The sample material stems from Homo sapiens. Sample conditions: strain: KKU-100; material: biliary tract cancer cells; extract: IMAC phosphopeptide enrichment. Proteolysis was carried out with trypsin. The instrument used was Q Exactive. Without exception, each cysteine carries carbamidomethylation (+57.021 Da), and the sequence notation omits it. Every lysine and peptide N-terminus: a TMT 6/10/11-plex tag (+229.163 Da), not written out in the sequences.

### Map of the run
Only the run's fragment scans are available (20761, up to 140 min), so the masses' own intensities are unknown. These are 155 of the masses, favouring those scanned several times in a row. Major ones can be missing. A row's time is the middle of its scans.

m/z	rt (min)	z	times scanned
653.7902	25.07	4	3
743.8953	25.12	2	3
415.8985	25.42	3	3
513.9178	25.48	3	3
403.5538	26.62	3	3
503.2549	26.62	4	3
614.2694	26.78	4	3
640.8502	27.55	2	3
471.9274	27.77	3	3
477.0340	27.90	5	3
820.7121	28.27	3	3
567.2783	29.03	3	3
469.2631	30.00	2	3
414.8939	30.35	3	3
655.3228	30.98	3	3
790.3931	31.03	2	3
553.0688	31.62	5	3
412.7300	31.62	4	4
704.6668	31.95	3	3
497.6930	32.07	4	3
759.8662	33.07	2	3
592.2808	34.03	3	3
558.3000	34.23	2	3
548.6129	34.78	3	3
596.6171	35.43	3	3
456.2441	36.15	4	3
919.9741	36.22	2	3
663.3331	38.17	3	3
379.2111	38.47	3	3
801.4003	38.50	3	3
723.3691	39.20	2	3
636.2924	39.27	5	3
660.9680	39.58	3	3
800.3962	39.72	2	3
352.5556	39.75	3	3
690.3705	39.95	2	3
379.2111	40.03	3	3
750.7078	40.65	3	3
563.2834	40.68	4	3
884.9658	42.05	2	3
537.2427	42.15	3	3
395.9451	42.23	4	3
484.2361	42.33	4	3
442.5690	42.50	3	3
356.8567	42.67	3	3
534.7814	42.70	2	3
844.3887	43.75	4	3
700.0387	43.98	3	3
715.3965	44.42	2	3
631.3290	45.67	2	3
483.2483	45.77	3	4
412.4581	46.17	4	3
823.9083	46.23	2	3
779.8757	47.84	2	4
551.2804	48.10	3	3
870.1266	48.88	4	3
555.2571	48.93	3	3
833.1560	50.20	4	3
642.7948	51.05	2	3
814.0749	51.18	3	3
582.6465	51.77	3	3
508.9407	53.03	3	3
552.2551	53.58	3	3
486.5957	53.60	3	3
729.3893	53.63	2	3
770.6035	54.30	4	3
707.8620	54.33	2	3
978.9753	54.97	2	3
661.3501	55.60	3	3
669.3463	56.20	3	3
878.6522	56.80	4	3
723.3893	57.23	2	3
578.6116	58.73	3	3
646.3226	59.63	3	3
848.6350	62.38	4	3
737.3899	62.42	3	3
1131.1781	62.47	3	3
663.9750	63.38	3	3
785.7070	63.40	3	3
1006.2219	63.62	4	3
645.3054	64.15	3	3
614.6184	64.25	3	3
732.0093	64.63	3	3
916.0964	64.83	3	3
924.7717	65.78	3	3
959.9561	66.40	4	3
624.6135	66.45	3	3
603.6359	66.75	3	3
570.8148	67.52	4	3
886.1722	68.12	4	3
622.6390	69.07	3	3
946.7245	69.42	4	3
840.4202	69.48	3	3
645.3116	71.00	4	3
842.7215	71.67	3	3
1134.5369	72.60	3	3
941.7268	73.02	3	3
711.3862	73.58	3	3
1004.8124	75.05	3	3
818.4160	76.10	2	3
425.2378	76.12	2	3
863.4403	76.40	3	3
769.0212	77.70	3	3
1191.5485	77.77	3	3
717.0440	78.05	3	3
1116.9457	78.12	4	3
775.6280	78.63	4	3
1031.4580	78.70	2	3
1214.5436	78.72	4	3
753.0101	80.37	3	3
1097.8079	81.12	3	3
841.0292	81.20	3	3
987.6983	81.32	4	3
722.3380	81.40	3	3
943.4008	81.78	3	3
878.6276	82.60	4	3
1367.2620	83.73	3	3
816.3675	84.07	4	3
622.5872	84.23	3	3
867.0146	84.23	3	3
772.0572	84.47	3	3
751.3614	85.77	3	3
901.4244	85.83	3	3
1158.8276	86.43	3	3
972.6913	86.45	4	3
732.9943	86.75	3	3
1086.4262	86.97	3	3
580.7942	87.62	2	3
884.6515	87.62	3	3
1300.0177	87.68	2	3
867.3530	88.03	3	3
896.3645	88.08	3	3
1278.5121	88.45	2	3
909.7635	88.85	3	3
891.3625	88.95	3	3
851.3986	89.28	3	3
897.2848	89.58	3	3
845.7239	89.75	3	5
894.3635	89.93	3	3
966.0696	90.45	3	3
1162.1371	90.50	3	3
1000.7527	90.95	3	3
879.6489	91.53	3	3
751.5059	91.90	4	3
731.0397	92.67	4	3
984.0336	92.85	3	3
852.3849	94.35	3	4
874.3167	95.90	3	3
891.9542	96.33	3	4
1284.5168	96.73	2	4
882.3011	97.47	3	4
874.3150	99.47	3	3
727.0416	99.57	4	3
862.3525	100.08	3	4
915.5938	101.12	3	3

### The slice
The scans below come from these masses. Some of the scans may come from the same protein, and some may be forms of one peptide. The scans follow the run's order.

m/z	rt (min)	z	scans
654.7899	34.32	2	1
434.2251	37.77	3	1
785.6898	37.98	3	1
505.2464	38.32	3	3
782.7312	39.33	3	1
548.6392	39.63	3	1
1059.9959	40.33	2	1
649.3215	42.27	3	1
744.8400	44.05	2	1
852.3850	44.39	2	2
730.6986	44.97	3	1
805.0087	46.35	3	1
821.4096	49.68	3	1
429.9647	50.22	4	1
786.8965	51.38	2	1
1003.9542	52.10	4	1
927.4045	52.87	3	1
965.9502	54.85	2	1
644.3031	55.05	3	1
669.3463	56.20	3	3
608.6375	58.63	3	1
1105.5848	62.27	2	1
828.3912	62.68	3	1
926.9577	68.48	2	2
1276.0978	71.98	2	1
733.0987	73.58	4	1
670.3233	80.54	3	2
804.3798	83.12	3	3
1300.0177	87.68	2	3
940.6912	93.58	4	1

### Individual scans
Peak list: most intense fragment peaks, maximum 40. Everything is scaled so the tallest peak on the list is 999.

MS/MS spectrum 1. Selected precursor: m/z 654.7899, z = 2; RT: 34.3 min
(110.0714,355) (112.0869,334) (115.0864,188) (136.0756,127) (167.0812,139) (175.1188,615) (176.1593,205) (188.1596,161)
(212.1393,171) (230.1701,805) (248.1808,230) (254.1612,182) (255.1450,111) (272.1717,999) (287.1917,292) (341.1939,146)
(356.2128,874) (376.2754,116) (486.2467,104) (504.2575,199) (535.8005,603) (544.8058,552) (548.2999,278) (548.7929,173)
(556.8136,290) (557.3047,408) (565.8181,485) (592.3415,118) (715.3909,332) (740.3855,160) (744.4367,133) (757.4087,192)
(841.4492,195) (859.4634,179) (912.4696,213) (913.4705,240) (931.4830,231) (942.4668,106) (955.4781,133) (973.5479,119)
Top hit: GS[Phospho]PRYS[Phospho]PR
Assignment confidence: near certain
Lower-ranked matches: none
Annotation:
mz,ion
112.0869,R-NH3 immonium
136.0756,Y immonium
175.1188,y1
230.1701,cleaved tag
254.1612,y2-H2O
255.1450,y2-NH3
272.1717,y2
287.1917,b1
341.1939,y3-H3PO4
356.2128,b2-H3PO4
504.2575,y4-H3PO4
757.4087,y6-H3PO4

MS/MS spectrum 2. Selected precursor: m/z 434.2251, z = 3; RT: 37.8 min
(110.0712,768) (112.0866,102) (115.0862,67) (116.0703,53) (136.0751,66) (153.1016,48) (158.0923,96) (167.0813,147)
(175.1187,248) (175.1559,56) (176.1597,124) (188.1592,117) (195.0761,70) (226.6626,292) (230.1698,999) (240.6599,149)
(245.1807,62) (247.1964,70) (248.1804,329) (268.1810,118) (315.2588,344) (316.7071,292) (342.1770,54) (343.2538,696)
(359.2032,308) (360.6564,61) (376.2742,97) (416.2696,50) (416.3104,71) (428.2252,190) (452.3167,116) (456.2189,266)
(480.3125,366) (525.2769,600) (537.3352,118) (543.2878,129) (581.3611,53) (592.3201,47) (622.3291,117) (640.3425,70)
Top hit: LHTPPS[Phospho]PSR
Assignment confidence: very likely
Lower-ranked matches: LHT[Phospho]PPSPSR [long shot]
Positional isomers that this scan does not fully resolve.
Annotation, assuming the first:
mz,ion
110.0712,H immonium
112.0866,R-NH3 immonium
158.0923,y1-NH3
175.1187,y1
230.1698,cleaved tag
240.6599,b2++
315.2588,a1
342.1770,y3-NH3
343.2538,b1
359.2032,y3
360.6564,y6++
428.2252,prec-H2O+++
452.3167,a2
480.3125,b2
525.2769,y5-H3PO4
581.3611,b3
622.3291,y6-H3PO4

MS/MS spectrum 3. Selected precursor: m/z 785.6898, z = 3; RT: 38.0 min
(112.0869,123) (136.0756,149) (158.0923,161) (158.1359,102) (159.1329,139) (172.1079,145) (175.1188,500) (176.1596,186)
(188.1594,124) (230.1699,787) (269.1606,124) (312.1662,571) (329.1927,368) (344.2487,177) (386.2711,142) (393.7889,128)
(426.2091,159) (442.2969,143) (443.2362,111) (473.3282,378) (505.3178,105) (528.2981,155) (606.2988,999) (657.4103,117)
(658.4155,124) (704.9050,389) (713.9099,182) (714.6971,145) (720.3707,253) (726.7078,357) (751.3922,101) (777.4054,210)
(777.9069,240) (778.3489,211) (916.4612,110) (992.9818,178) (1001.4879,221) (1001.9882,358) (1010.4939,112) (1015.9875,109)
Top hit: RKAS[Phospho]GS[Phospho]ENEGDYNPGR
Assignment confidence: very likely
Lower-ranked matches: none
Annotation:
mz,ion
112.0869,R-NH3 immonium
136.0756,Y immonium
158.0923,y1-NH3
175.1188,y1
230.1699,cleaved tag
312.1662,y3-NH3
329.1927,y3
386.2711,b1
426.2091,y4-NH3
442.2969,b4-H3PO4++
443.2362,y4
606.2988,y5
778.3489,y7

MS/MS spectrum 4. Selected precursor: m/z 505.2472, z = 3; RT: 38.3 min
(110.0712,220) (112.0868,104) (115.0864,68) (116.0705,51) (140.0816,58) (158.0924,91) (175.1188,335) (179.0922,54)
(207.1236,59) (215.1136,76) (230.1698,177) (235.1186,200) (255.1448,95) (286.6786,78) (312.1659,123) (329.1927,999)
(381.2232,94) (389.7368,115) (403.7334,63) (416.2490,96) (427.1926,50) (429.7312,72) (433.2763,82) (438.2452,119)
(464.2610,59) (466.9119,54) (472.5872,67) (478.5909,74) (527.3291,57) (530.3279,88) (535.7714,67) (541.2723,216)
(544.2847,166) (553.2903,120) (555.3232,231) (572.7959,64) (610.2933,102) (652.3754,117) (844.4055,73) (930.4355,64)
Top hit: WRPHS[Phospho]PDGPR
Assignment confidence: near certain
Lower-ranked matches: none
Annotation:
mz,ion
110.0712,H immonium
112.0868,R-NH3 immonium
158.0924,y1-NH3
175.1188,y1
207.1236,int PH-CO
230.1698,cleaved tag
235.1186,int PH
255.1448,y2-NH3
286.6786,b2++
312.1659,y3-NH3
329.1927,y3
403.7334,b4++
416.2490,b1
427.1926,y4-NH3
438.2452,b5-H3PO4++
472.5872,prec-H3PO4+++
541.2723,y5
544.2847,b7-H3PO4++
555.3232,b2-NH3
572.7959,b8-H3PO4++
610.2933,y6-H3PO4
652.3754,b3-NH3
844.4055,y8-H3PO4

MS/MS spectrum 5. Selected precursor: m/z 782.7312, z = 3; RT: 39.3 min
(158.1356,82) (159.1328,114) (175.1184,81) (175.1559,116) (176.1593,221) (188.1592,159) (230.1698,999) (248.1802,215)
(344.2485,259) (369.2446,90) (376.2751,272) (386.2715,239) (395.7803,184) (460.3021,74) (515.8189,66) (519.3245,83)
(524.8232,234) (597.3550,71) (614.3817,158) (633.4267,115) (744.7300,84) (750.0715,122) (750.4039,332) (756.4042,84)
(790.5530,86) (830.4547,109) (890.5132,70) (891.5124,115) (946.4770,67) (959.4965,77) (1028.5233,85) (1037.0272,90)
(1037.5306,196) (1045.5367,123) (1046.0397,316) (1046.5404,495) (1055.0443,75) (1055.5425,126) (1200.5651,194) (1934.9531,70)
Top hit: RVESEES[Phospho]GDEEGKK
Assignment confidence: near certain
Lower-ranked matches: none
Annotation:
mz,ion
230.1698,cleaved tag
376.2751,y1
386.2715,b1
395.7803,y3++
460.3021,y4++
515.8189,y5-H2O++
524.8232,y5++
597.3550,b3-NH3
614.3817,b3
750.0715,prec-H3PO4+++
790.5530,y3
830.4547,b5
959.4965,b6
1028.5233,b7-H3PO4
1200.5651,b9-H3PO4

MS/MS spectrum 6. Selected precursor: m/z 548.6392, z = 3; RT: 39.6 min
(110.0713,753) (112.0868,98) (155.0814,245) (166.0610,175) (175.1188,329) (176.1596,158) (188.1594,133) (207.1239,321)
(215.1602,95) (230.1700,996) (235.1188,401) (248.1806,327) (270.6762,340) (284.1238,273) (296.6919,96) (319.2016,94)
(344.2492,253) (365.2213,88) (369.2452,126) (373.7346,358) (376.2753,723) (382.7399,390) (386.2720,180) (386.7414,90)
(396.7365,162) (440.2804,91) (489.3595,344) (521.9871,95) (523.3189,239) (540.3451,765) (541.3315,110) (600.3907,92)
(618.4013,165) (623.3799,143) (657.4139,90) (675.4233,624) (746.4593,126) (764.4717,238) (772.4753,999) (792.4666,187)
Top hit: RAT[Phospho]PHPGELK
Assignment confidence: near certain
Lower-ranked matches: none
Annotation:
mz,ion
110.0713,H immonium
112.0868,R-NH3 immonium
155.0814,int PG
207.1239,int PH-CO
230.1700,cleaved tag
235.1188,int PH
270.6762,b3-H3PO4++
284.1238,int PGE
319.2016,b4-H3PO4++
376.2753,y1
386.2720,b1
386.7414,y5++
440.2804,b2-NH3
489.3595,y2
540.3451,b3-H3PO4
600.3907,y3-H2O
618.4013,y3
657.4139,y4-H2O
675.4233,y4
772.4753,y5

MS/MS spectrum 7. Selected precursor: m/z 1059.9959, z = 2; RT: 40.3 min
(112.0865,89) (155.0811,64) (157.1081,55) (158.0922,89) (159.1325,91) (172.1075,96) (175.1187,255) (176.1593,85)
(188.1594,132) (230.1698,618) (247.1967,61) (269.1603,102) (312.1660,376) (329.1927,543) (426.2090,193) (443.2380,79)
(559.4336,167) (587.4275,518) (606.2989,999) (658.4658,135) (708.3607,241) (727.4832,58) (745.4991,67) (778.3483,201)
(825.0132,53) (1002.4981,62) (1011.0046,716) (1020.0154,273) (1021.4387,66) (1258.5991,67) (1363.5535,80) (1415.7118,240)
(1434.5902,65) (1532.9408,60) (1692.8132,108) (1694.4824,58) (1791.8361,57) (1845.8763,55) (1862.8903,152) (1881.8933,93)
Against scan 3, the neutral mass is about 236.07 Da lighter. Shared peaks include scan 3's y1, y3, y4, y5 and y7.
Top hit: KASGS[Phospho]ENEGDYNPGR
Assignment confidence: very likely
Lower-ranked matches: none
Annotation:
mz,ion
112.0865,R-NH3 immonium
155.0811,int PG
157.1081,y1-H2O
158.0922,y1-NH3
175.1187,y1
230.1698,cleaved tag
312.1660,y3-NH3
329.1927,y3
426.2090,y4-NH3
443.2380,y4
559.4336,a1
587.4275,b1
606.2989,y5
658.4658,b2
708.3607,b10-H3PO4++
727.4832,b3-H2O
745.4991,b3
778.3483,y7
1011.0046,prec-H3PO4++
1021.4387,y9
1363.5535,y13-H3PO4
1415.7118,b10-H3PO4
1434.5902,y14-H3PO4
1692.8132,b12-H3PO4

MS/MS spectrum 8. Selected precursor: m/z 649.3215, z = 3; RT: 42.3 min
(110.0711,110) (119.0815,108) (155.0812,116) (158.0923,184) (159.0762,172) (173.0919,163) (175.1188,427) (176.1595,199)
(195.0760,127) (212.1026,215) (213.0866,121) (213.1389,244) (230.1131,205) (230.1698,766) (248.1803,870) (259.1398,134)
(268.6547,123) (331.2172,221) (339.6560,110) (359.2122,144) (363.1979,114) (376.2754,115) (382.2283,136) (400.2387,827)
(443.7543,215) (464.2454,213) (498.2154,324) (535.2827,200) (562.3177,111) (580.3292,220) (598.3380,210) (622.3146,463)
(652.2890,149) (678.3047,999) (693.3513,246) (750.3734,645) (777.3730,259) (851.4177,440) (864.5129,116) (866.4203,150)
Top hit: TS[Phospho]PTVATQTGASATSTR
Assignment confidence: near certain
Lower-ranked matches: none
Annotation:
mz,ion
155.0812,int AT-H2O
158.0923,y1-NH3
159.0762,int TG
173.0919,int AT
175.1188,y1
212.1026,int TQ-H2O
230.1131,int TQ
230.1698,cleaved tag
259.1398,y2-NH3
331.2172,b1
363.1979,y3
400.2387,b2-H3PO4
464.2454,y4
498.2154,b2
535.2827,y5
598.3380,b4-H3PO4
622.3146,y6
678.3047,b4-H2O
693.3513,y7
750.3734,y8
777.3730,b5-H2O
851.4177,y9
866.4203,b6

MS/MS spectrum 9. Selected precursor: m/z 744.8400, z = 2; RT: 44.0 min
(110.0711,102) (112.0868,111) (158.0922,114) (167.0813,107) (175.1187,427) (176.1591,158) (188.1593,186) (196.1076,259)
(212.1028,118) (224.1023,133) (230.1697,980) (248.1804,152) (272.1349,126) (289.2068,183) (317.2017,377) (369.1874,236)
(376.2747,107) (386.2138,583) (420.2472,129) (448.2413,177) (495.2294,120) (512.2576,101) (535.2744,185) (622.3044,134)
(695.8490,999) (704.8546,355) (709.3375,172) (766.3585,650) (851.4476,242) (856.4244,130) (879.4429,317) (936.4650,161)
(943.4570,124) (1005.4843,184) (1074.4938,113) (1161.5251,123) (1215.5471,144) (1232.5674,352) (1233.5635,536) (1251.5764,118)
Top hit: SMSSSGLGS[Phospho]PNR
Assignment confidence: near certain
Lower-ranked matches: none
Annotation:
mz,ion
112.0868,R-NH3 immonium
158.0922,y1-NH3
175.1187,y1
212.1028,int PN
230.1697,cleaved tag
272.1349,y2-NH3
289.2068,a1
317.2017,b1
369.1874,y3-NH3
386.2138,y3
420.2472,a2
448.2413,b2
512.2576,y5-H3PO4
535.2744,b3
622.3044,b4
695.8490,prec-H3PO4++
709.3375,b5
766.3585,b6
851.4476,a7
856.4244,y9-H3PO4
879.4429,b7
936.4650,b8
943.4570,y10-H3PO4
1005.4843,b9-H3PO4
1074.4938,y11-H3PO4

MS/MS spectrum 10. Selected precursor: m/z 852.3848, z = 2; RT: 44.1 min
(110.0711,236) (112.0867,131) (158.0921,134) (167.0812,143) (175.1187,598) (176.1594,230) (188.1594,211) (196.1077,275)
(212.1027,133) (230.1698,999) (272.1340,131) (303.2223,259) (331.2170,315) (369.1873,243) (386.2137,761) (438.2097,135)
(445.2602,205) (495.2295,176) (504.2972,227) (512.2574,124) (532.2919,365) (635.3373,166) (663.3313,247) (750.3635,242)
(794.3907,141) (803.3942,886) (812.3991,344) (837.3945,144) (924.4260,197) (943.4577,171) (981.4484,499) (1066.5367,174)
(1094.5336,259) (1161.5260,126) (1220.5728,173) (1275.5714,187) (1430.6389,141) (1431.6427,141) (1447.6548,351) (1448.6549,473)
Relative to scan 9, this peptide measures about 215.09 Da heavier. The peaks in common include scan 9's y1 and y3. Moved by the same mass: that scan's b1 to 532.2919 (b3 here), b2 to 663.3313 (b4 here), b3 to 750.3635 (b5 here), b4 to 837.3945 (b6 here), b5 to 924.4260 (b7 here).
Top hit: TNSMSSSGLGS[Phospho]PNR
Assignment confidence: near certain
Lower-ranked matches: none
Annotation:
mz,ion
112.0867,R-NH3 immonium
158.0921,y1-NH3
175.1187,y1
212.1027,int PN
230.1698,cleaved tag
272.1340,y2-NH3
303.2223,a1
331.2170,b1
369.1873,y3-NH3
386.2137,y3
445.2602,b2
504.2972,a3
512.2574,y5-H3PO4
532.2919,b3
635.3373,a4
663.3313,b4
750.3635,b5
803.3942,prec-H3PO4++
837.3945,b6
924.4260,b7
943.4577,y10-H3PO4
981.4484,b8
1066.5367,a9
1094.5336,b9
1161.5260,y12-H3PO4
1220.5728,b11-H3PO4
1275.5714,y13-H3PO4

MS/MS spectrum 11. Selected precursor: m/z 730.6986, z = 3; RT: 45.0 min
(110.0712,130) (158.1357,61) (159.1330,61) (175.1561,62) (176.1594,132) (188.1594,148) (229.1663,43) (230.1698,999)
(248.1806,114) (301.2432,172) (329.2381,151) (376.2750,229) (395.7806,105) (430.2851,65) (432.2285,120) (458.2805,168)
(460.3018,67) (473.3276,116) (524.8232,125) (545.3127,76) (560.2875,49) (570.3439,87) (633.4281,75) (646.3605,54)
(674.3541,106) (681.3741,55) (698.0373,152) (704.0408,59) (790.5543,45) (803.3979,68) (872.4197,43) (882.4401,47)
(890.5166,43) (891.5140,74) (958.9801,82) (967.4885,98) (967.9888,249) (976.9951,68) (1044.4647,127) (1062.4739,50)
Compared with scan 5, the neutral mass is about 156.10 Da lighter. Recurring here: that scan's y1, y3, y3++, y4++ and y5++. Moved by the same mass: that scan's b3 to 458.2805 (b2 here), b5 to 674.3541 (b4 here), b6 to 803.3979 (b5 here).
Top hit: VESEES[Phospho]GDEEGKK
Assignment confidence: near certain
Lower-ranked matches: none
Annotation:
mz,ion
230.1698,cleaved tag
301.2432,a1
329.2381,b1
376.2750,y1
395.7806,y3++
430.2851,a2
458.2805,b2
460.3018,y4++
524.8232,y5++
545.3127,b3
646.3605,a4
674.3541,b4
698.0373,prec-H3PO4+++
790.5543,y3
803.3979,b5
872.4197,b6-H3PO4
882.4401,y12-H3PO4++
1044.4647,b8-H3PO4

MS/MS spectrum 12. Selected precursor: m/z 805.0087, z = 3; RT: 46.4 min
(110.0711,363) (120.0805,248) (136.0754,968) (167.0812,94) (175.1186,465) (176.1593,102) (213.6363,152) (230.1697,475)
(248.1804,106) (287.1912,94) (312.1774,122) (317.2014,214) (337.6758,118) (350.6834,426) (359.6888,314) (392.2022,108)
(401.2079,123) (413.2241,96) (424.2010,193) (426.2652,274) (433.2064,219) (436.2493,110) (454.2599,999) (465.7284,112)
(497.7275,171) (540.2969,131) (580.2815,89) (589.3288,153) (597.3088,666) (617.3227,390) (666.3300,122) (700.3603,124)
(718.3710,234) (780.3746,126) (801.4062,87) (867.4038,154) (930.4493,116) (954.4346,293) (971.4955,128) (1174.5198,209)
Top hit: SHYTM[Oxidation]EFGYSSNS[Phospho]PSTHR
Assignment confidence: near certain
Lower-ranked matches: none
Annotation:
mz,ion
110.0711,H immonium
120.0805,F immonium
136.0754,Y immonium
175.1186,y1
230.1697,cleaved tag
312.1774,y2
317.2014,b1
350.6834,b4-H2O++
359.6888,b4++
413.2241,y3
424.2010,b5-H2O++
426.2652,a2
433.2064,b5++
436.2493,b2-H2O
454.2599,b2
497.7275,b6++
580.2815,y5-NH3
589.3288,a3
597.3088,y5
617.3227,b3
666.3300,y6-H3PO4
700.3603,b4-H2O
718.3710,b4
780.3746,y7-H3PO4
801.4062,b5-CH4SO
867.4038,y8-H3PO4
930.4493,b6-CH4SO
954.4346,y9-H3PO4
1174.5198,y11-H3PO4

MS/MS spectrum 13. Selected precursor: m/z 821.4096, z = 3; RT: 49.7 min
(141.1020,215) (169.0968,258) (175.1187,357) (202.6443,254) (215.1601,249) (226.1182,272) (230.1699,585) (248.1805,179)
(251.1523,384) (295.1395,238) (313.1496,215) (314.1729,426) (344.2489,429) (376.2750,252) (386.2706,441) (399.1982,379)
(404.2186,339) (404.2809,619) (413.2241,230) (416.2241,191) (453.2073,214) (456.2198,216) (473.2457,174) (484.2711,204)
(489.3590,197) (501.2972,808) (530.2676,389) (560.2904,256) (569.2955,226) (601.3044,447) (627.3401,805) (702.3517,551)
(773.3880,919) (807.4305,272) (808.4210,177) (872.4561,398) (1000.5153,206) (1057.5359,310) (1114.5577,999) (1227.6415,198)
Top hit: RN[Deamidated]GS[Phospho]PTPAGSLGGGAVATAGGPGSR
Assignment confidence: very likely
Lower-ranked matches: none
Annotation:
mz,ion
141.1020,int PA-CO
169.0968,int PA
175.1187,y1
226.1182,int PAG
230.1699,cleaved tag
251.1523,b2++
313.1496,int PAGS
314.1729,b4-H3PO4++
386.2706,b1
399.1982,y4-NH3
413.2241,b6-H3PO4++
416.2241,y4
453.2073,b6-H2O++
456.2198,y5-NH3
473.2457,y5
484.2711,b2-NH3
501.2972,b2
530.2676,y6
569.2955,b10-H3PO4++
601.3044,y7
627.3401,b4-H3PO4
702.3517,y8
773.3880,y9
872.4561,y10
1000.5153,y12
1057.5359,y13
1114.5577,y14
1227.6415,y15

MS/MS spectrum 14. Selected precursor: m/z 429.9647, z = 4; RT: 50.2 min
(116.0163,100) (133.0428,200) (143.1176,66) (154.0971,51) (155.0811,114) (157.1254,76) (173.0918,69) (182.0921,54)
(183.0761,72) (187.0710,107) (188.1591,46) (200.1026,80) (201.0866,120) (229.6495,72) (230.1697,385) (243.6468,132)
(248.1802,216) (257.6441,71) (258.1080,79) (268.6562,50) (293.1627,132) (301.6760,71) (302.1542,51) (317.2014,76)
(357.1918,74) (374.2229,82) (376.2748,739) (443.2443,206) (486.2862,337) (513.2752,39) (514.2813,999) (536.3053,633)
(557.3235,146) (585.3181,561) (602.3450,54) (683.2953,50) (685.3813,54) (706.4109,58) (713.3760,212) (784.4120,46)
Top hit: SGS[Phospho]AAQAEGLCK
Assignment confidence: near certain
Lower-ranked matches: none
Annotation:
mz,ion
133.0428,C(cam) immonium
173.0918,int AE-CO
183.0761,int AE-H2O
187.0710,int EG
200.1026,int AQ
201.0866,int AE
230.1697,cleaved tag
258.1080,int AEG
268.6562,y2++
317.2014,b1
374.2229,b2
376.2748,y1
443.2443,b3-H3PO4
514.2813,b4-H3PO4
536.3053,y2
585.3181,b5-H3PO4
683.2953,b5
706.4109,y4
713.3760,b6-H3PO4
784.4120,b7-H3PO4

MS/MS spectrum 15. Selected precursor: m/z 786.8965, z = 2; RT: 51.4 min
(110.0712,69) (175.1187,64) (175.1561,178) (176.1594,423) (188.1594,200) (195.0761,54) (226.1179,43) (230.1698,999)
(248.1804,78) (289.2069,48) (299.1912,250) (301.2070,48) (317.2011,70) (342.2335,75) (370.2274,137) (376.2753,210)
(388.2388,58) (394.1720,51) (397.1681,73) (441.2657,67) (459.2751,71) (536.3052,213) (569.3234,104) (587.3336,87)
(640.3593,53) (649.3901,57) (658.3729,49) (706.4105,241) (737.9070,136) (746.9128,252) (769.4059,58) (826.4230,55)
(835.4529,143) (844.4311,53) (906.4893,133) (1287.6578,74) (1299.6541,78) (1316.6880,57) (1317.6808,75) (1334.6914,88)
Compared with scan 14, this peptide measures about 144.05 Da lighter. Shared peaks include that scan's y1, y2 and y4.
Top hit: S[Phospho]AAQAEGLCK
Assignment confidence: near certain
Lower-ranked matches: none
Annotation:
mz,ion
230.1698,cleaved tag
370.2274,b2-H3PO4
376.2753,y1
397.1681,b1
441.2657,b3-H3PO4
536.3052,y2
569.3234,b4-H3PO4
640.3593,b5-H3PO4
649.3901,y3
706.4105,y4
737.9070,prec-H3PO4++
769.4059,b6-H3PO4
826.4230,b7-H3PO4
835.4529,y5
906.4893,y6

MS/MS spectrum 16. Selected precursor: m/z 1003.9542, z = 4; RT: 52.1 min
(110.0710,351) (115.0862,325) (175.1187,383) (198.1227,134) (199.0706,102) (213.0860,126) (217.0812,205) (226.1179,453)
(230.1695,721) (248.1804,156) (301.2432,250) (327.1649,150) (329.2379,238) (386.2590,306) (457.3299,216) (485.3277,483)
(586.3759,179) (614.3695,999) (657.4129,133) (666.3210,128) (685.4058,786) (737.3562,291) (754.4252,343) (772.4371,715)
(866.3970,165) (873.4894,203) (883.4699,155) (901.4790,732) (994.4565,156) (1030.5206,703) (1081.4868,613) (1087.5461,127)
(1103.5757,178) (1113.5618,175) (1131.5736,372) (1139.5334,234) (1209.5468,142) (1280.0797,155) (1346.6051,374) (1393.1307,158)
Top hit: VGVEASEETPQTSSSSARPGT[Phospho]PSDHQSQEASQFER
Assignment confidence: long shot
Lower-ranked matches: VGVEASEETPQTS[Phospho]SSSARPGTPSDHQSQEASQFER [long shot]; VGVEASEETPQTSS[Phospho]SSARPGTPSDHQSQEASQFER [long shot]; VGVEASEETPQTSSSS[Phospho]ARPGTPSDHQSQEASQFER [long shot]
Positional isomers that this scan does not fully resolve.
Annotation, assuming the first:
mz,ion
110.0710,H immonium
175.1187,y1
199.0706,int SE-H2O
217.0812,int SE
226.1179,y3++
230.1695,cleaved tag
301.2432,a1
327.1649,int TPQ
329.2379,b1
386.2590,b2
457.3299,a3
485.3277,b3
586.3759,a4
614.3695,b4
657.4129,a5
666.3210,y5
685.4058,b5
737.3562,y6
754.4252,b6-H2O
772.4371,b6
866.3970,y7
873.4894,a7
883.4699,b7-H2O
901.4790,b7
994.4565,y8
1030.5206,b8
1081.4868,y9
1103.5757,a9
1113.5618,b9-H2O
1131.5736,b9
1209.5468,y10
1280.0797,y24-H3PO4++
1346.6051,y11

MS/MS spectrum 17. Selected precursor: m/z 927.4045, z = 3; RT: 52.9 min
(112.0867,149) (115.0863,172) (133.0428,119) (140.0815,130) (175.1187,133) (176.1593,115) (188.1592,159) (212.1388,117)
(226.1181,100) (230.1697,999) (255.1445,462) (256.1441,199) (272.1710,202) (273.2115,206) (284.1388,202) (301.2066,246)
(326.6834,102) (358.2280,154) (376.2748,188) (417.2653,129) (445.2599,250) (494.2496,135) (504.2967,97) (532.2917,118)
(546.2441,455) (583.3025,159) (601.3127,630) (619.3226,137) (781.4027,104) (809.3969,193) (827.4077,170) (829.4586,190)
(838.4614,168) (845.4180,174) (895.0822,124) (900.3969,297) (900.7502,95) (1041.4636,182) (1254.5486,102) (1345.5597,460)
Top hit: AGSSS[Phospho]PEPWARPSCTPQEGGCPR
Assignment confidence: very likely
Lower-ranked matches: AGSSSPEPWARPSCT[Phospho]PQEGGCPR [long shot]
Positional isomers that this scan does not fully resolve.
Annotation, assuming the first:
mz,ion
112.0867,R-NH3 immonium
133.0428,C(cam) immonium
175.1187,y1
226.1181,int PQ
230.1697,cleaved tag
255.1445,y2-NH3
256.1441,int PW-CO
272.1710,y2
273.2115,a1
284.1388,int PW
301.2066,b1
358.2280,b2
417.2653,a3
445.2599,b3
504.2967,a4
532.2917,b4
546.2441,y5
601.3127,b5-H3PO4
827.4077,b7-H3PO4
900.3969,y8
1041.4636,y18++
1345.5597,y12

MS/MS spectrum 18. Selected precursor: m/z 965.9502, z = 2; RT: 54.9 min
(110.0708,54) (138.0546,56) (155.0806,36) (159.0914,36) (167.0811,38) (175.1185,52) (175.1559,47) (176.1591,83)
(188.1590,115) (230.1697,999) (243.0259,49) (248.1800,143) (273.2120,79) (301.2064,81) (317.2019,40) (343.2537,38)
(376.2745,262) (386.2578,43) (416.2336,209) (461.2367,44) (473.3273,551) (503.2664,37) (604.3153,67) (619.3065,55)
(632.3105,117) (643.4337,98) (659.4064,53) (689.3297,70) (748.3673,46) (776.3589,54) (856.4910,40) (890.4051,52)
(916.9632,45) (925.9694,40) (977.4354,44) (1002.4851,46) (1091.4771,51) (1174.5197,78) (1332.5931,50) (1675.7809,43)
Top hit: ADSEGSNSGGT[Phospho]WPK
Assignment confidence: near certain
Lower-ranked matches: none
Annotation:
mz,ion
159.0914,W immonium
230.1697,cleaved tag
273.2120,a1
301.2064,b1
376.2745,y1
416.2336,b2
473.3273,y2
503.2664,b3
604.3153,a4
632.3105,b4
659.4064,y3
689.3297,b5
748.3673,a6
776.3589,b6
856.4910,y6-H3PO4
890.4051,b7
916.9632,prec-H3PO4++
977.4354,b8
1091.4771,b10
1174.5197,b11-H3PO4

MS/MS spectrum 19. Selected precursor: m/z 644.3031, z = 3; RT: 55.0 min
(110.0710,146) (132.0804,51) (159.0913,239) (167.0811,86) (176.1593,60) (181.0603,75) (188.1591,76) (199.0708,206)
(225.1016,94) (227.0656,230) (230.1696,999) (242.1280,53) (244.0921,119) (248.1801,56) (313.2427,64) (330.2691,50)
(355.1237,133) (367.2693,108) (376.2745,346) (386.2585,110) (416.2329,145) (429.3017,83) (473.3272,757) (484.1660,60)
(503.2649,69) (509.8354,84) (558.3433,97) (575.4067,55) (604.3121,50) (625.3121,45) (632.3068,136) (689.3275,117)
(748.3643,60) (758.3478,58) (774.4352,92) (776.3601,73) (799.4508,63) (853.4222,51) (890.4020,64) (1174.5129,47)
Same neutral mass as scan 18, in a different charge state and at about the same time. Recurring here: scan 18's b2, b3, b4, b5, b6, b7, y1 and y2.
Top hit: ADSEGSNSGGT[Phospho]WPK
Assignment confidence: likely
Lower-ranked matches: ADSEGSNS[Phospho]GGTWPK [long shot]
Positional isomers that this scan does not fully resolve.
Annotation, assuming the first:
mz,ion
159.0913,W immonium
230.1696,cleaved tag
376.2745,y1
416.2329,b2
473.3272,y2
503.2649,b3
604.3121,a4
632.3068,b4
689.3275,b5
748.3643,a6
776.3601,b6
890.4020,b7
1174.5129,b11-H3PO4

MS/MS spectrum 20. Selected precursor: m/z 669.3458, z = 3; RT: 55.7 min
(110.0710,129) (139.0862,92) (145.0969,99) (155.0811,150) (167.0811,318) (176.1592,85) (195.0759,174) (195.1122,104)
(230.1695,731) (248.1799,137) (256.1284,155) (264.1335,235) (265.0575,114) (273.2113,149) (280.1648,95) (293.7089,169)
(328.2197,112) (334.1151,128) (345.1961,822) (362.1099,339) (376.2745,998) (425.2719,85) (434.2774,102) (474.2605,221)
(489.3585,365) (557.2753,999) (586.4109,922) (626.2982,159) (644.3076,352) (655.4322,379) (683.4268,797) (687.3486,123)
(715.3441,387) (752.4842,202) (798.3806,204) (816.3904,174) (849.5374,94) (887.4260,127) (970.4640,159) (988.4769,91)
Top hit: NILS[Phospho]LSVTATLT[Phospho]IDR
Assignment confidence: long shot
Lower-ranked matches: NILS[Phospho]LSVTAT[Phospho]LTIDR [long shot]; ETVISKLT[Phospho]TCCR [long shot]
Annotation, assuming the first:
mz,ion
230.1695,cleaved tag
752.4842,b5-H3PO4
798.3806,y6
970.4640,y8

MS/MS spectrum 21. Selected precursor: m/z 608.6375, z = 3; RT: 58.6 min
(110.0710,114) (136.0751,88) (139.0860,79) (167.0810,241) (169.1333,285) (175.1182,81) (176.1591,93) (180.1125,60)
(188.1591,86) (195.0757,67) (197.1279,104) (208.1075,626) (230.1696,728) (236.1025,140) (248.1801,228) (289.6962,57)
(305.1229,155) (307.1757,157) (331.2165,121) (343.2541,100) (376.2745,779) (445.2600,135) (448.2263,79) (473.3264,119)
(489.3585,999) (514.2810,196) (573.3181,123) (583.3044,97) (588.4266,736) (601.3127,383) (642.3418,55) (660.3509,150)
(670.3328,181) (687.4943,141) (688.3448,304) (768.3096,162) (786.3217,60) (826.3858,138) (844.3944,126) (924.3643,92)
Top hit: TNS[Phospho]SSSS[Phospho]PVVLK
Assignment confidence: likely
Lower-ranked matches: TNSS[Phospho]SSS[Phospho]PVVLK [long shot]; TNS[Phospho]SSS[Phospho]SPVVLK [long shot]
Positional isomers that this scan does not fully resolve.
Annotation, assuming the first:
mz,ion
169.1333,int PV-CO
197.1279,int PV
230.1696,cleaved tag
331.2165,b1
376.2745,y1
445.2600,b2
489.3585,y2
514.2810,b3-H3PO4
588.4266,y3
601.3127,b4-H3PO4
687.4943,y4
688.3448,b5-H3PO4
768.3096,b5-H2O
786.3217,b5

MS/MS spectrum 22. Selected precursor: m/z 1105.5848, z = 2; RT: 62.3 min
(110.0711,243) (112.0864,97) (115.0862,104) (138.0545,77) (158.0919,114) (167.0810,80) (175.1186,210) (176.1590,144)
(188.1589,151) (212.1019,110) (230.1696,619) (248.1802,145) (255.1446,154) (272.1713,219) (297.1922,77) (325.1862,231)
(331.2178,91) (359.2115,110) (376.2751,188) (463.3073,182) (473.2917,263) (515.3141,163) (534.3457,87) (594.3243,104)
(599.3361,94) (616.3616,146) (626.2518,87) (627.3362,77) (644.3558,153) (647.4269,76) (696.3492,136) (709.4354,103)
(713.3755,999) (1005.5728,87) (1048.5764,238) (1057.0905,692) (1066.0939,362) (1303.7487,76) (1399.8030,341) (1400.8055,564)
Top hit: ERES[Phospho]PPPSALQPVQLPR
Assignment confidence: very likely
Lower-ranked matches: none
Annotation:
mz,ion
112.0864,R-NH3 immonium
158.0919,y1-NH3
175.1186,y1
230.1696,cleaved tag
255.1446,y2-NH3
272.1713,y2
325.1862,int QPV
331.2178,a1
359.2115,b1
515.3141,b2
594.3243,int PPSALQ
616.3616,a3
644.3558,b3
709.4354,y6
713.3755,b4-H3PO4
1399.8030,y13
1400.8055,y13 M+1

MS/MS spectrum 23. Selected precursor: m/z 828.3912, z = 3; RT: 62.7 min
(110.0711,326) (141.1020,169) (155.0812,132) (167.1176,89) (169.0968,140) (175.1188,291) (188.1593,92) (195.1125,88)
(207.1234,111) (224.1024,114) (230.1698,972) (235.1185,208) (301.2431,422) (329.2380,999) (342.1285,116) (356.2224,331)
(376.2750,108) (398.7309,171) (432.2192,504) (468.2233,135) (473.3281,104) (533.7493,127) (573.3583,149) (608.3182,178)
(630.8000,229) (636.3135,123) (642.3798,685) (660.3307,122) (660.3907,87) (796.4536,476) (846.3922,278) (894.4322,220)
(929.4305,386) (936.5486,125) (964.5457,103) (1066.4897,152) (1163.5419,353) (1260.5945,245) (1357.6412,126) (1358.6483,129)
Top hit: VPFS[Phospho]PGPAPPPHM[Oxidation]GELDQER
Assignment confidence: very likely
Lower-ranked matches: none
Annotation:
mz,ion
110.0711,H immonium
141.1020,int PA-CO
155.0812,int PG
167.1176,int PP-CO
169.0968,int PA
175.1188,y1
195.1125,int PP
207.1234,int PH-CO
230.1698,cleaved tag
235.1185,int PH
301.2431,a1
329.2380,b1
432.2192,y3
573.3583,b3
642.3798,b4-H3PO4
660.3307,y5
796.4536,b6-H3PO4
846.3922,y7
894.4322,b6
929.4305,y8-CH4SO
964.5457,b8-H3PO4
1066.4897,y9-CH4SO
1163.5419,y10-CH4SO
1260.5945,y11-CH4SO
1357.6412,y12-CH4SO
1358.6483,y12-CH4SO M+1

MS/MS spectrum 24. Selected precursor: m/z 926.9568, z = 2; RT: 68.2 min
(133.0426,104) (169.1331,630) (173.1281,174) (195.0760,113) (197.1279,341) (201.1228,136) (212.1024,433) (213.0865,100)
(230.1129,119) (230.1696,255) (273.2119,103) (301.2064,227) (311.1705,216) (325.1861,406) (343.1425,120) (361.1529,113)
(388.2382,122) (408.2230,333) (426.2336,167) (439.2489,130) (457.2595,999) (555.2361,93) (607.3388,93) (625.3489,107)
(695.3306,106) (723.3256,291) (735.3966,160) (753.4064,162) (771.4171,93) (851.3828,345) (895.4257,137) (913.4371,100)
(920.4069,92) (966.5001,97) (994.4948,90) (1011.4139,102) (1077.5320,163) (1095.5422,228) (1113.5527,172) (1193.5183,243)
Top hit: ASS[Phospho]PAQCVTPVQTVV
Assignment confidence: near certain
Lower-ranked matches: none
Annotation:
mz,ion
133.0426,C(cam) immonium
230.1696,cleaved tag
273.2119,a1
301.2064,b1
325.1861,int PVQ
343.1425,int CVT-H2O
361.1529,int CVT
388.2382,b2
426.2336,int TPVQ
457.2595,b3-H3PO4
555.2361,b3
625.3489,b5-H3PO4
695.3306,a5
723.3256,b5
753.4064,b6-H3PO4
851.3828,b6
913.4371,b7-H3PO4
1011.4139,b7
1113.5527,b9-H3PO4
1193.5183,b9-H2O

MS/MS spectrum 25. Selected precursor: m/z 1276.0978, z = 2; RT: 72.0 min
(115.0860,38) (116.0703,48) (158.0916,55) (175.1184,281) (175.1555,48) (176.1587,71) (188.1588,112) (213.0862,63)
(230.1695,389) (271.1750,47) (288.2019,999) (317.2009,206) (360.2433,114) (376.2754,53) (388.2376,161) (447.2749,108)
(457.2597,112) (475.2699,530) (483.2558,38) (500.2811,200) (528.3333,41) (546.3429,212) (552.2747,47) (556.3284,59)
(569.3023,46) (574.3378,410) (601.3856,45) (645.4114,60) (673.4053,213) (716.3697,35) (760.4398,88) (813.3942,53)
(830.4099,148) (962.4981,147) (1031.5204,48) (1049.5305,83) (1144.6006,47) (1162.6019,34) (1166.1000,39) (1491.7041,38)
Top hit: SASVVSSDSISTSADNFS[Phospho]PDLR
Assignment confidence: near certain
Lower-ranked matches: none
Annotation:
mz,ion
158.0916,y1-NH3
175.1184,y1
213.0862,int PD
230.1695,cleaved tag
271.1750,y2-NH3
288.2019,y2
317.2009,b1
360.2433,a2
388.2376,b2
447.2749,a3
457.2597,b3-H2O
475.2699,b3
483.2558,y4-NH3
500.2811,y4
546.3429,a4
556.3284,b4-H2O
569.3023,y5-H3PO4
574.3378,b4
645.4114,a5
673.4053,b5
716.3697,y6-H3PO4
760.4398,b6
830.4099,y7-H3PO4
962.4981,b8
1031.5204,b9-H2O
1049.5305,b9
1144.6006,b10-H2O
1162.6019,b10
1491.7041,y14-H3PO4

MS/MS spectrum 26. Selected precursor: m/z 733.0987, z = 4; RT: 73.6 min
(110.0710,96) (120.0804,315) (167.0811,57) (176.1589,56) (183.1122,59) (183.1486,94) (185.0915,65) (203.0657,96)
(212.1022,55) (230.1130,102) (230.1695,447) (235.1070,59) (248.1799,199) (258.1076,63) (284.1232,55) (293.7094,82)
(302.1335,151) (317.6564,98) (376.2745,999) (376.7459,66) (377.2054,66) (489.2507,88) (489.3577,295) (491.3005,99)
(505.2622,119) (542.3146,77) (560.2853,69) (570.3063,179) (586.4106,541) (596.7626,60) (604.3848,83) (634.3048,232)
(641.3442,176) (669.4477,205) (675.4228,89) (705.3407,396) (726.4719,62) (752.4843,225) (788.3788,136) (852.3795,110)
Top hit: M[Oxidation]AADDDNGDGTSLFDVFSAS[Phospho]PLK with an M+2 precursor
Assignment confidence: toss-up
Lower-ranked matches: M[Oxidation]AADDDN[Deamidated]GDGTSLFDVFSAS[Phospho]PLK with an M+1 precursor [long shot]
Either deamidation, or the instrument picked a heavier isotope.
Annotation, assuming the first:
mz,ion
120.0804,F immonium
230.1695,cleaved tag
235.1070,int FS
258.1076,int AAD
293.7094,y3++
376.2745,y1
377.2054,b1
489.3577,y2
570.3063,y8-H2O++
586.4106,y3
634.3048,b4
726.4719,y5-H3PO4

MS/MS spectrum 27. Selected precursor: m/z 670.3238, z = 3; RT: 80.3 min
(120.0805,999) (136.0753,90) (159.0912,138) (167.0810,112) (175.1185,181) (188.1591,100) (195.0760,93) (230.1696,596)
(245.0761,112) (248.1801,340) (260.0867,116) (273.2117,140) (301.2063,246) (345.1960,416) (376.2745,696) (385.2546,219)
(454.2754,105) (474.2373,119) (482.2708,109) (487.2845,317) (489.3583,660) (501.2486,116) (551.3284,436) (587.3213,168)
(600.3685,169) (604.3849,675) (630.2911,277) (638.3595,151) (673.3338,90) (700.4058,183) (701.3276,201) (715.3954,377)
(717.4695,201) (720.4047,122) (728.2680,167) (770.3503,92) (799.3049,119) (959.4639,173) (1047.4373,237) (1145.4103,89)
Top hit: AWLDEDSNLSPS[Phospho]PLR
Assignment confidence: near certain
Lower-ranked matches: none
Annotation:
mz,ion
159.0912,W immonium
175.1185,y1
230.1696,cleaved tag
273.2117,a1
301.2063,b1
385.2546,y3
454.2754,y4-H3PO4
487.2845,b2
551.3284,y5-H3PO4
600.3685,b3
638.3595,y6-H3PO4
715.3954,b4
959.4639,b6

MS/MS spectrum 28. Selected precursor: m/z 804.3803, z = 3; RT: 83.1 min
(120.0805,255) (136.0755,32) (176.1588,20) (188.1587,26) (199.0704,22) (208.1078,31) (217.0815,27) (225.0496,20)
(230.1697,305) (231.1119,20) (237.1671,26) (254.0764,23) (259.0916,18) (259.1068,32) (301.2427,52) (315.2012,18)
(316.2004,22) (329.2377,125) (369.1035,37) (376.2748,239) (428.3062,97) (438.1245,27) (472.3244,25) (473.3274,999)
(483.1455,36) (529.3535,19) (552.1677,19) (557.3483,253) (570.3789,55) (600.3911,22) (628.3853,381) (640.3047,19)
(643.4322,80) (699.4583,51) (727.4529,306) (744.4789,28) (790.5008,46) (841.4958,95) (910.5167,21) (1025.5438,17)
Top hit: VVEAVNS[Phospho]DSDS[Phospho]EFGIPK
Assignment confidence: toss-up
Lower-ranked matches: VVEAVNS[Phospho]DS[Phospho]DSEFGIPK [toss-up]; VVEAVNSDS[Phospho]DS[Phospho]EFGIPK [long shot]
Positional isomers that this scan does not fully resolve.
Annotation, assuming the first:
mz,ion
120.0805,F immonium
230.1697,cleaved tag
237.1671,y2++
301.2427,a1
329.2377,b1
376.2748,y1
428.3062,b2
473.3274,y2
529.3535,a3
557.3483,b3
600.3911,a4
628.3853,b4
643.4322,y4
699.4583,a5
727.4529,b5
790.5008,y5
841.4958,b6
910.5167,b7-H3PO4
1025.5438,b8-H3PO4

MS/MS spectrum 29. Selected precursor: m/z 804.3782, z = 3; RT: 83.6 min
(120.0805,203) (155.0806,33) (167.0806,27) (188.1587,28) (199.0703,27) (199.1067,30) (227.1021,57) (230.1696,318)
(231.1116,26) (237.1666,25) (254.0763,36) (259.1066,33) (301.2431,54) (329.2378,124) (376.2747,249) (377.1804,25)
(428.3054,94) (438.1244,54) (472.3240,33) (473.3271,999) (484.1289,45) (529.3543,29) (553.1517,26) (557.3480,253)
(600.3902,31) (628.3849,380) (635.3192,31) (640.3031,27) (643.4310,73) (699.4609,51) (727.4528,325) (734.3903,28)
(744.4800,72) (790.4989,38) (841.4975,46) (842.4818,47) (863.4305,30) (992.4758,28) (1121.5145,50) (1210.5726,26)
Top hit: VVEAVNSDS[Phospho]DS[Phospho]EFGIPK
Assignment confidence: long shot
Lower-ranked matches: VVEAVNS[Phospho]DSDS[Phospho]EFGIPK [long shot]; VVEAVNS[Phospho]DS[Phospho]DSEFGIPK [long shot]
Positional isomers that this scan does not fully resolve.
Annotation, assuming the first:
mz,ion
120.0805,F immonium
230.1696,cleaved tag
237.1666,y2++
301.2431,a1
329.2378,b1
376.2747,y1
428.3054,b2
473.3271,y2
529.3543,a3
557.3480,b3
600.3902,a4
628.3849,b4
643.4310,y4
699.4609,a5
727.4528,b5
790.4989,y5
841.4975,b6

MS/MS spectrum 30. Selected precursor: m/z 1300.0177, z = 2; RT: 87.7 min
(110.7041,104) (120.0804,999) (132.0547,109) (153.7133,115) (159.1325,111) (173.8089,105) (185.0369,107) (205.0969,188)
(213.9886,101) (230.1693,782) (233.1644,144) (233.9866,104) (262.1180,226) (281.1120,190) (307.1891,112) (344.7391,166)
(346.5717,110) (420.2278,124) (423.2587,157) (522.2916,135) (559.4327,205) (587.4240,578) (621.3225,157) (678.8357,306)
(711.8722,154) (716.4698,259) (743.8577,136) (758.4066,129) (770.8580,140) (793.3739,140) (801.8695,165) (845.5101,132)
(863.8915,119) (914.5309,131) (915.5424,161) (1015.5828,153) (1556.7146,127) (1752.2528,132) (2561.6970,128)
Top hit: no reliable match

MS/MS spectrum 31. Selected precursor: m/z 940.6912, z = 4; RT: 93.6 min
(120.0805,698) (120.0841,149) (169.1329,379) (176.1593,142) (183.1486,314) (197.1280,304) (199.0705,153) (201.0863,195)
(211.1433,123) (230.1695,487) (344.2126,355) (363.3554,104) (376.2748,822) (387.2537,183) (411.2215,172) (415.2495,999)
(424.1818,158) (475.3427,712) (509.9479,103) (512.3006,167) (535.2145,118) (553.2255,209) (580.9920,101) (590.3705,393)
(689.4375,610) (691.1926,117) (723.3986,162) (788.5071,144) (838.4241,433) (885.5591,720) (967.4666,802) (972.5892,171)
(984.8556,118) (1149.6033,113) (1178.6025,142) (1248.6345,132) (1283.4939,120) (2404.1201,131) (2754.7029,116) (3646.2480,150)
Top hit: NAPPGGDEPLAETES[Phospho]ES[Phospho]EAELAGFSPVVDVK
Assignment confidence: long shot
Lower-ranked matches: NAPPGGDEPLAET[Phospho]ES[Phospho]ESEAELAGFSPVVDVK [long shot]; NAPPGGDEPLAET[Phospho]ESES[Phospho]EAELAGFSPVVDVK [long shot]
Positional isomers that this scan does not fully resolve.
Annotation, assuming the first:
mz,ion
120.0805,F immonium
169.1329,int PV-CO
183.1486,int PL-CO
197.1280,int PV
201.0863,int AE
211.1433,int PL
230.1695,cleaved tag
344.2126,b1
376.2748,y1
387.2537,a2
411.2215,int EPLA
415.2495,b2
424.1818,int PPGGD
475.3427,y2
512.3006,b3
553.2255,int PPGGDE
590.3705,y3
689.4375,y4
723.3986,b6
788.5071,y5
838.4241,b7
885.5591,y6
967.4666,b8
972.5892,y7
1248.6345,b11

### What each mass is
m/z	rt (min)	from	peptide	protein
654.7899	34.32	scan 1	GS[Phospho]PRYS[Phospho]PR	SRSF1
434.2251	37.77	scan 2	LHTPPS[Phospho]PSR (site uncertain)	CNOT2
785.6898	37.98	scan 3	RKAS[Phospho]GS[Phospho]ENEGDYNPGR	TOP2B
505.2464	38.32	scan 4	WRPHS[Phospho]PDGPR	GIGYF2
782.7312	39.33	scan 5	RVESEES[Phospho]GDEEGKK	PPP1R7
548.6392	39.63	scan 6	RAT[Phospho]PHPGELK	LRRC1
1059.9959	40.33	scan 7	KASGS[Phospho]ENEGDYNPGR	TOP2B
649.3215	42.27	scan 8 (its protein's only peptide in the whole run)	TS[Phospho]PTVATQTGASATSTR	FAM117B (rests on one peptide)
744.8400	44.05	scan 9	SMSSSGLGS[Phospho]PNR	CNOT2
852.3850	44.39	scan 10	TNSMSSSGLGS[Phospho]PNR	CNOT2
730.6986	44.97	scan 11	VESEES[Phospho]GDEEGKK	PPP1R7
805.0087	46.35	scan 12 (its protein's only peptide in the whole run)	SHYTM[Oxidation]EFGYSSNS[Phospho]PSTHR	LRP6 (rests on one peptide)
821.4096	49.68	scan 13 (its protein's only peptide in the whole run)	RN[Deamidated]GS[Phospho]PTPAGSLGGGAVATAGGPGSR	FAM117B (rests on one peptide)
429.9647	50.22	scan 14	SGS[Phospho]AAQAEGLCK	ALG3
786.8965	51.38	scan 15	S[Phospho]AAQAEGLCK	ALG3
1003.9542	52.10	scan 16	VGVEASEETPQTSSSSARPGT[Phospho]PSDHQSQEASQFER (only a guess)	GIGYF2, if the peptide is right
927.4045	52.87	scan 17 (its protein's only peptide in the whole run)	AGSSS[Phospho]PEPWARPSCTPQEGGCPR (site uncertain)	MYPOP (rests on one peptide)
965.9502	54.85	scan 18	ADSEGSNSGGT[Phospho]WPK	DLG5
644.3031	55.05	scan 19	ADSEGSNSGGT[Phospho]WPK (site uncertain)	DLG5
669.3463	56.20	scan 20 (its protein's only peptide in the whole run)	NILS[Phospho]LSVTATLT[Phospho]IDR (only a guess)	CATSPERE, if the peptide is right (rests on one peptide)
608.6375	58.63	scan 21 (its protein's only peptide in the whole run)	TNS[Phospho]SSSS[Phospho]PVVLK (site uncertain)	EMSY (rests on one peptide)
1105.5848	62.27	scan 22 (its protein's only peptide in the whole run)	ERES[Phospho]PPPSALQPVQLPR	MYPOP (rests on one peptide)
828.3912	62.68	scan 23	VPFS[Phospho]PGPAPPPHM[Oxidation]GELDQER	GIGYF2
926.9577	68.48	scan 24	ASS[Phospho]PAQCVTPVQTVV	MTMR2
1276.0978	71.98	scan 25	SASVVSSDSISTSADNFS[Phospho]PDLR	MTMR2
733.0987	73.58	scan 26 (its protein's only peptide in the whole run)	M[Oxidation]AADDDNGDGTSLFDVFSAS[Phospho]PLK with an M+2 precursor (only a guess)	CASP8AP2, if the peptide is right (rests on one peptide)
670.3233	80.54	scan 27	AWLDEDSNLSPS[Phospho]PLR	INO80B
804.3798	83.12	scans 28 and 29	VVEAVNS[Phospho]DSDS[Phospho]EFGIPK (site uncertain)	TOP2B
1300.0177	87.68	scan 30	unassigned	-
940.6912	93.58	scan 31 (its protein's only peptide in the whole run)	NAPPGGDEPLAETES[Phospho]ES[Phospho]EAELAGFSPVVDVK (only a guess)	RETREG2, if the peptide is right (rests on one peptide)

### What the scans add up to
- Scans 2, 9 and 10: 3 peptides of CCR4-NOT transcription complex subunit 2 (CNOT2, Q9NZN8). These scans cover residues 121-129 and 155-168 of its 540 residues.
- Scans 3, 7, 28 and 29: 3 peptides of DNA topoisomerase 2-beta (TOP2B, Q02880). These scans cover residues 1516-1532 and 1547-1562 of its 1626 residues.
- Scans 4 and 23: 2 peptides of GRB10-interacting GYF protein 2 (GIGYF2, Q6Y7W6). These scans cover residues 232-241 and 590-609 of its 1299 residues. Scan 16 may belong here too.
- Scans 5 and 11: 2 peptides of Protein phosphatase 1 regulatory subunit 7 (PPP1R7, Q15435). These scans cover residues 21-34 of its 360 residues.
- Scans 8 and 13: 2 peptides of Protein FAM117B (FAM117B, Q6P1L5). These scans cover residues 7-31 and 105-121 of its 589 residues.
- Scans 14 and 15: 2 peptides of Dol-P-Man:Man(5)GlcNAc(2)-PP-Dol alpha-1,3-mannosyltransferase (ALG3, Q92685). These scans cover residues 11-22 of its 438 residues.
- Scans 17 and 22: 2 peptides of Myb-related transcription factor, partner of profilin (MYPOP, Q86VE0). These scans cover residues 174-196 and 199-215 of its 399 residues.
- Scans 24 and 25: 2 peptides of Phosphatidylinositol-3,5-bisphosphate 3-phosphatase MTMR2 (MTMR2, Q13614). These scans cover residues 41-62 and 629-643 of its 643 residues.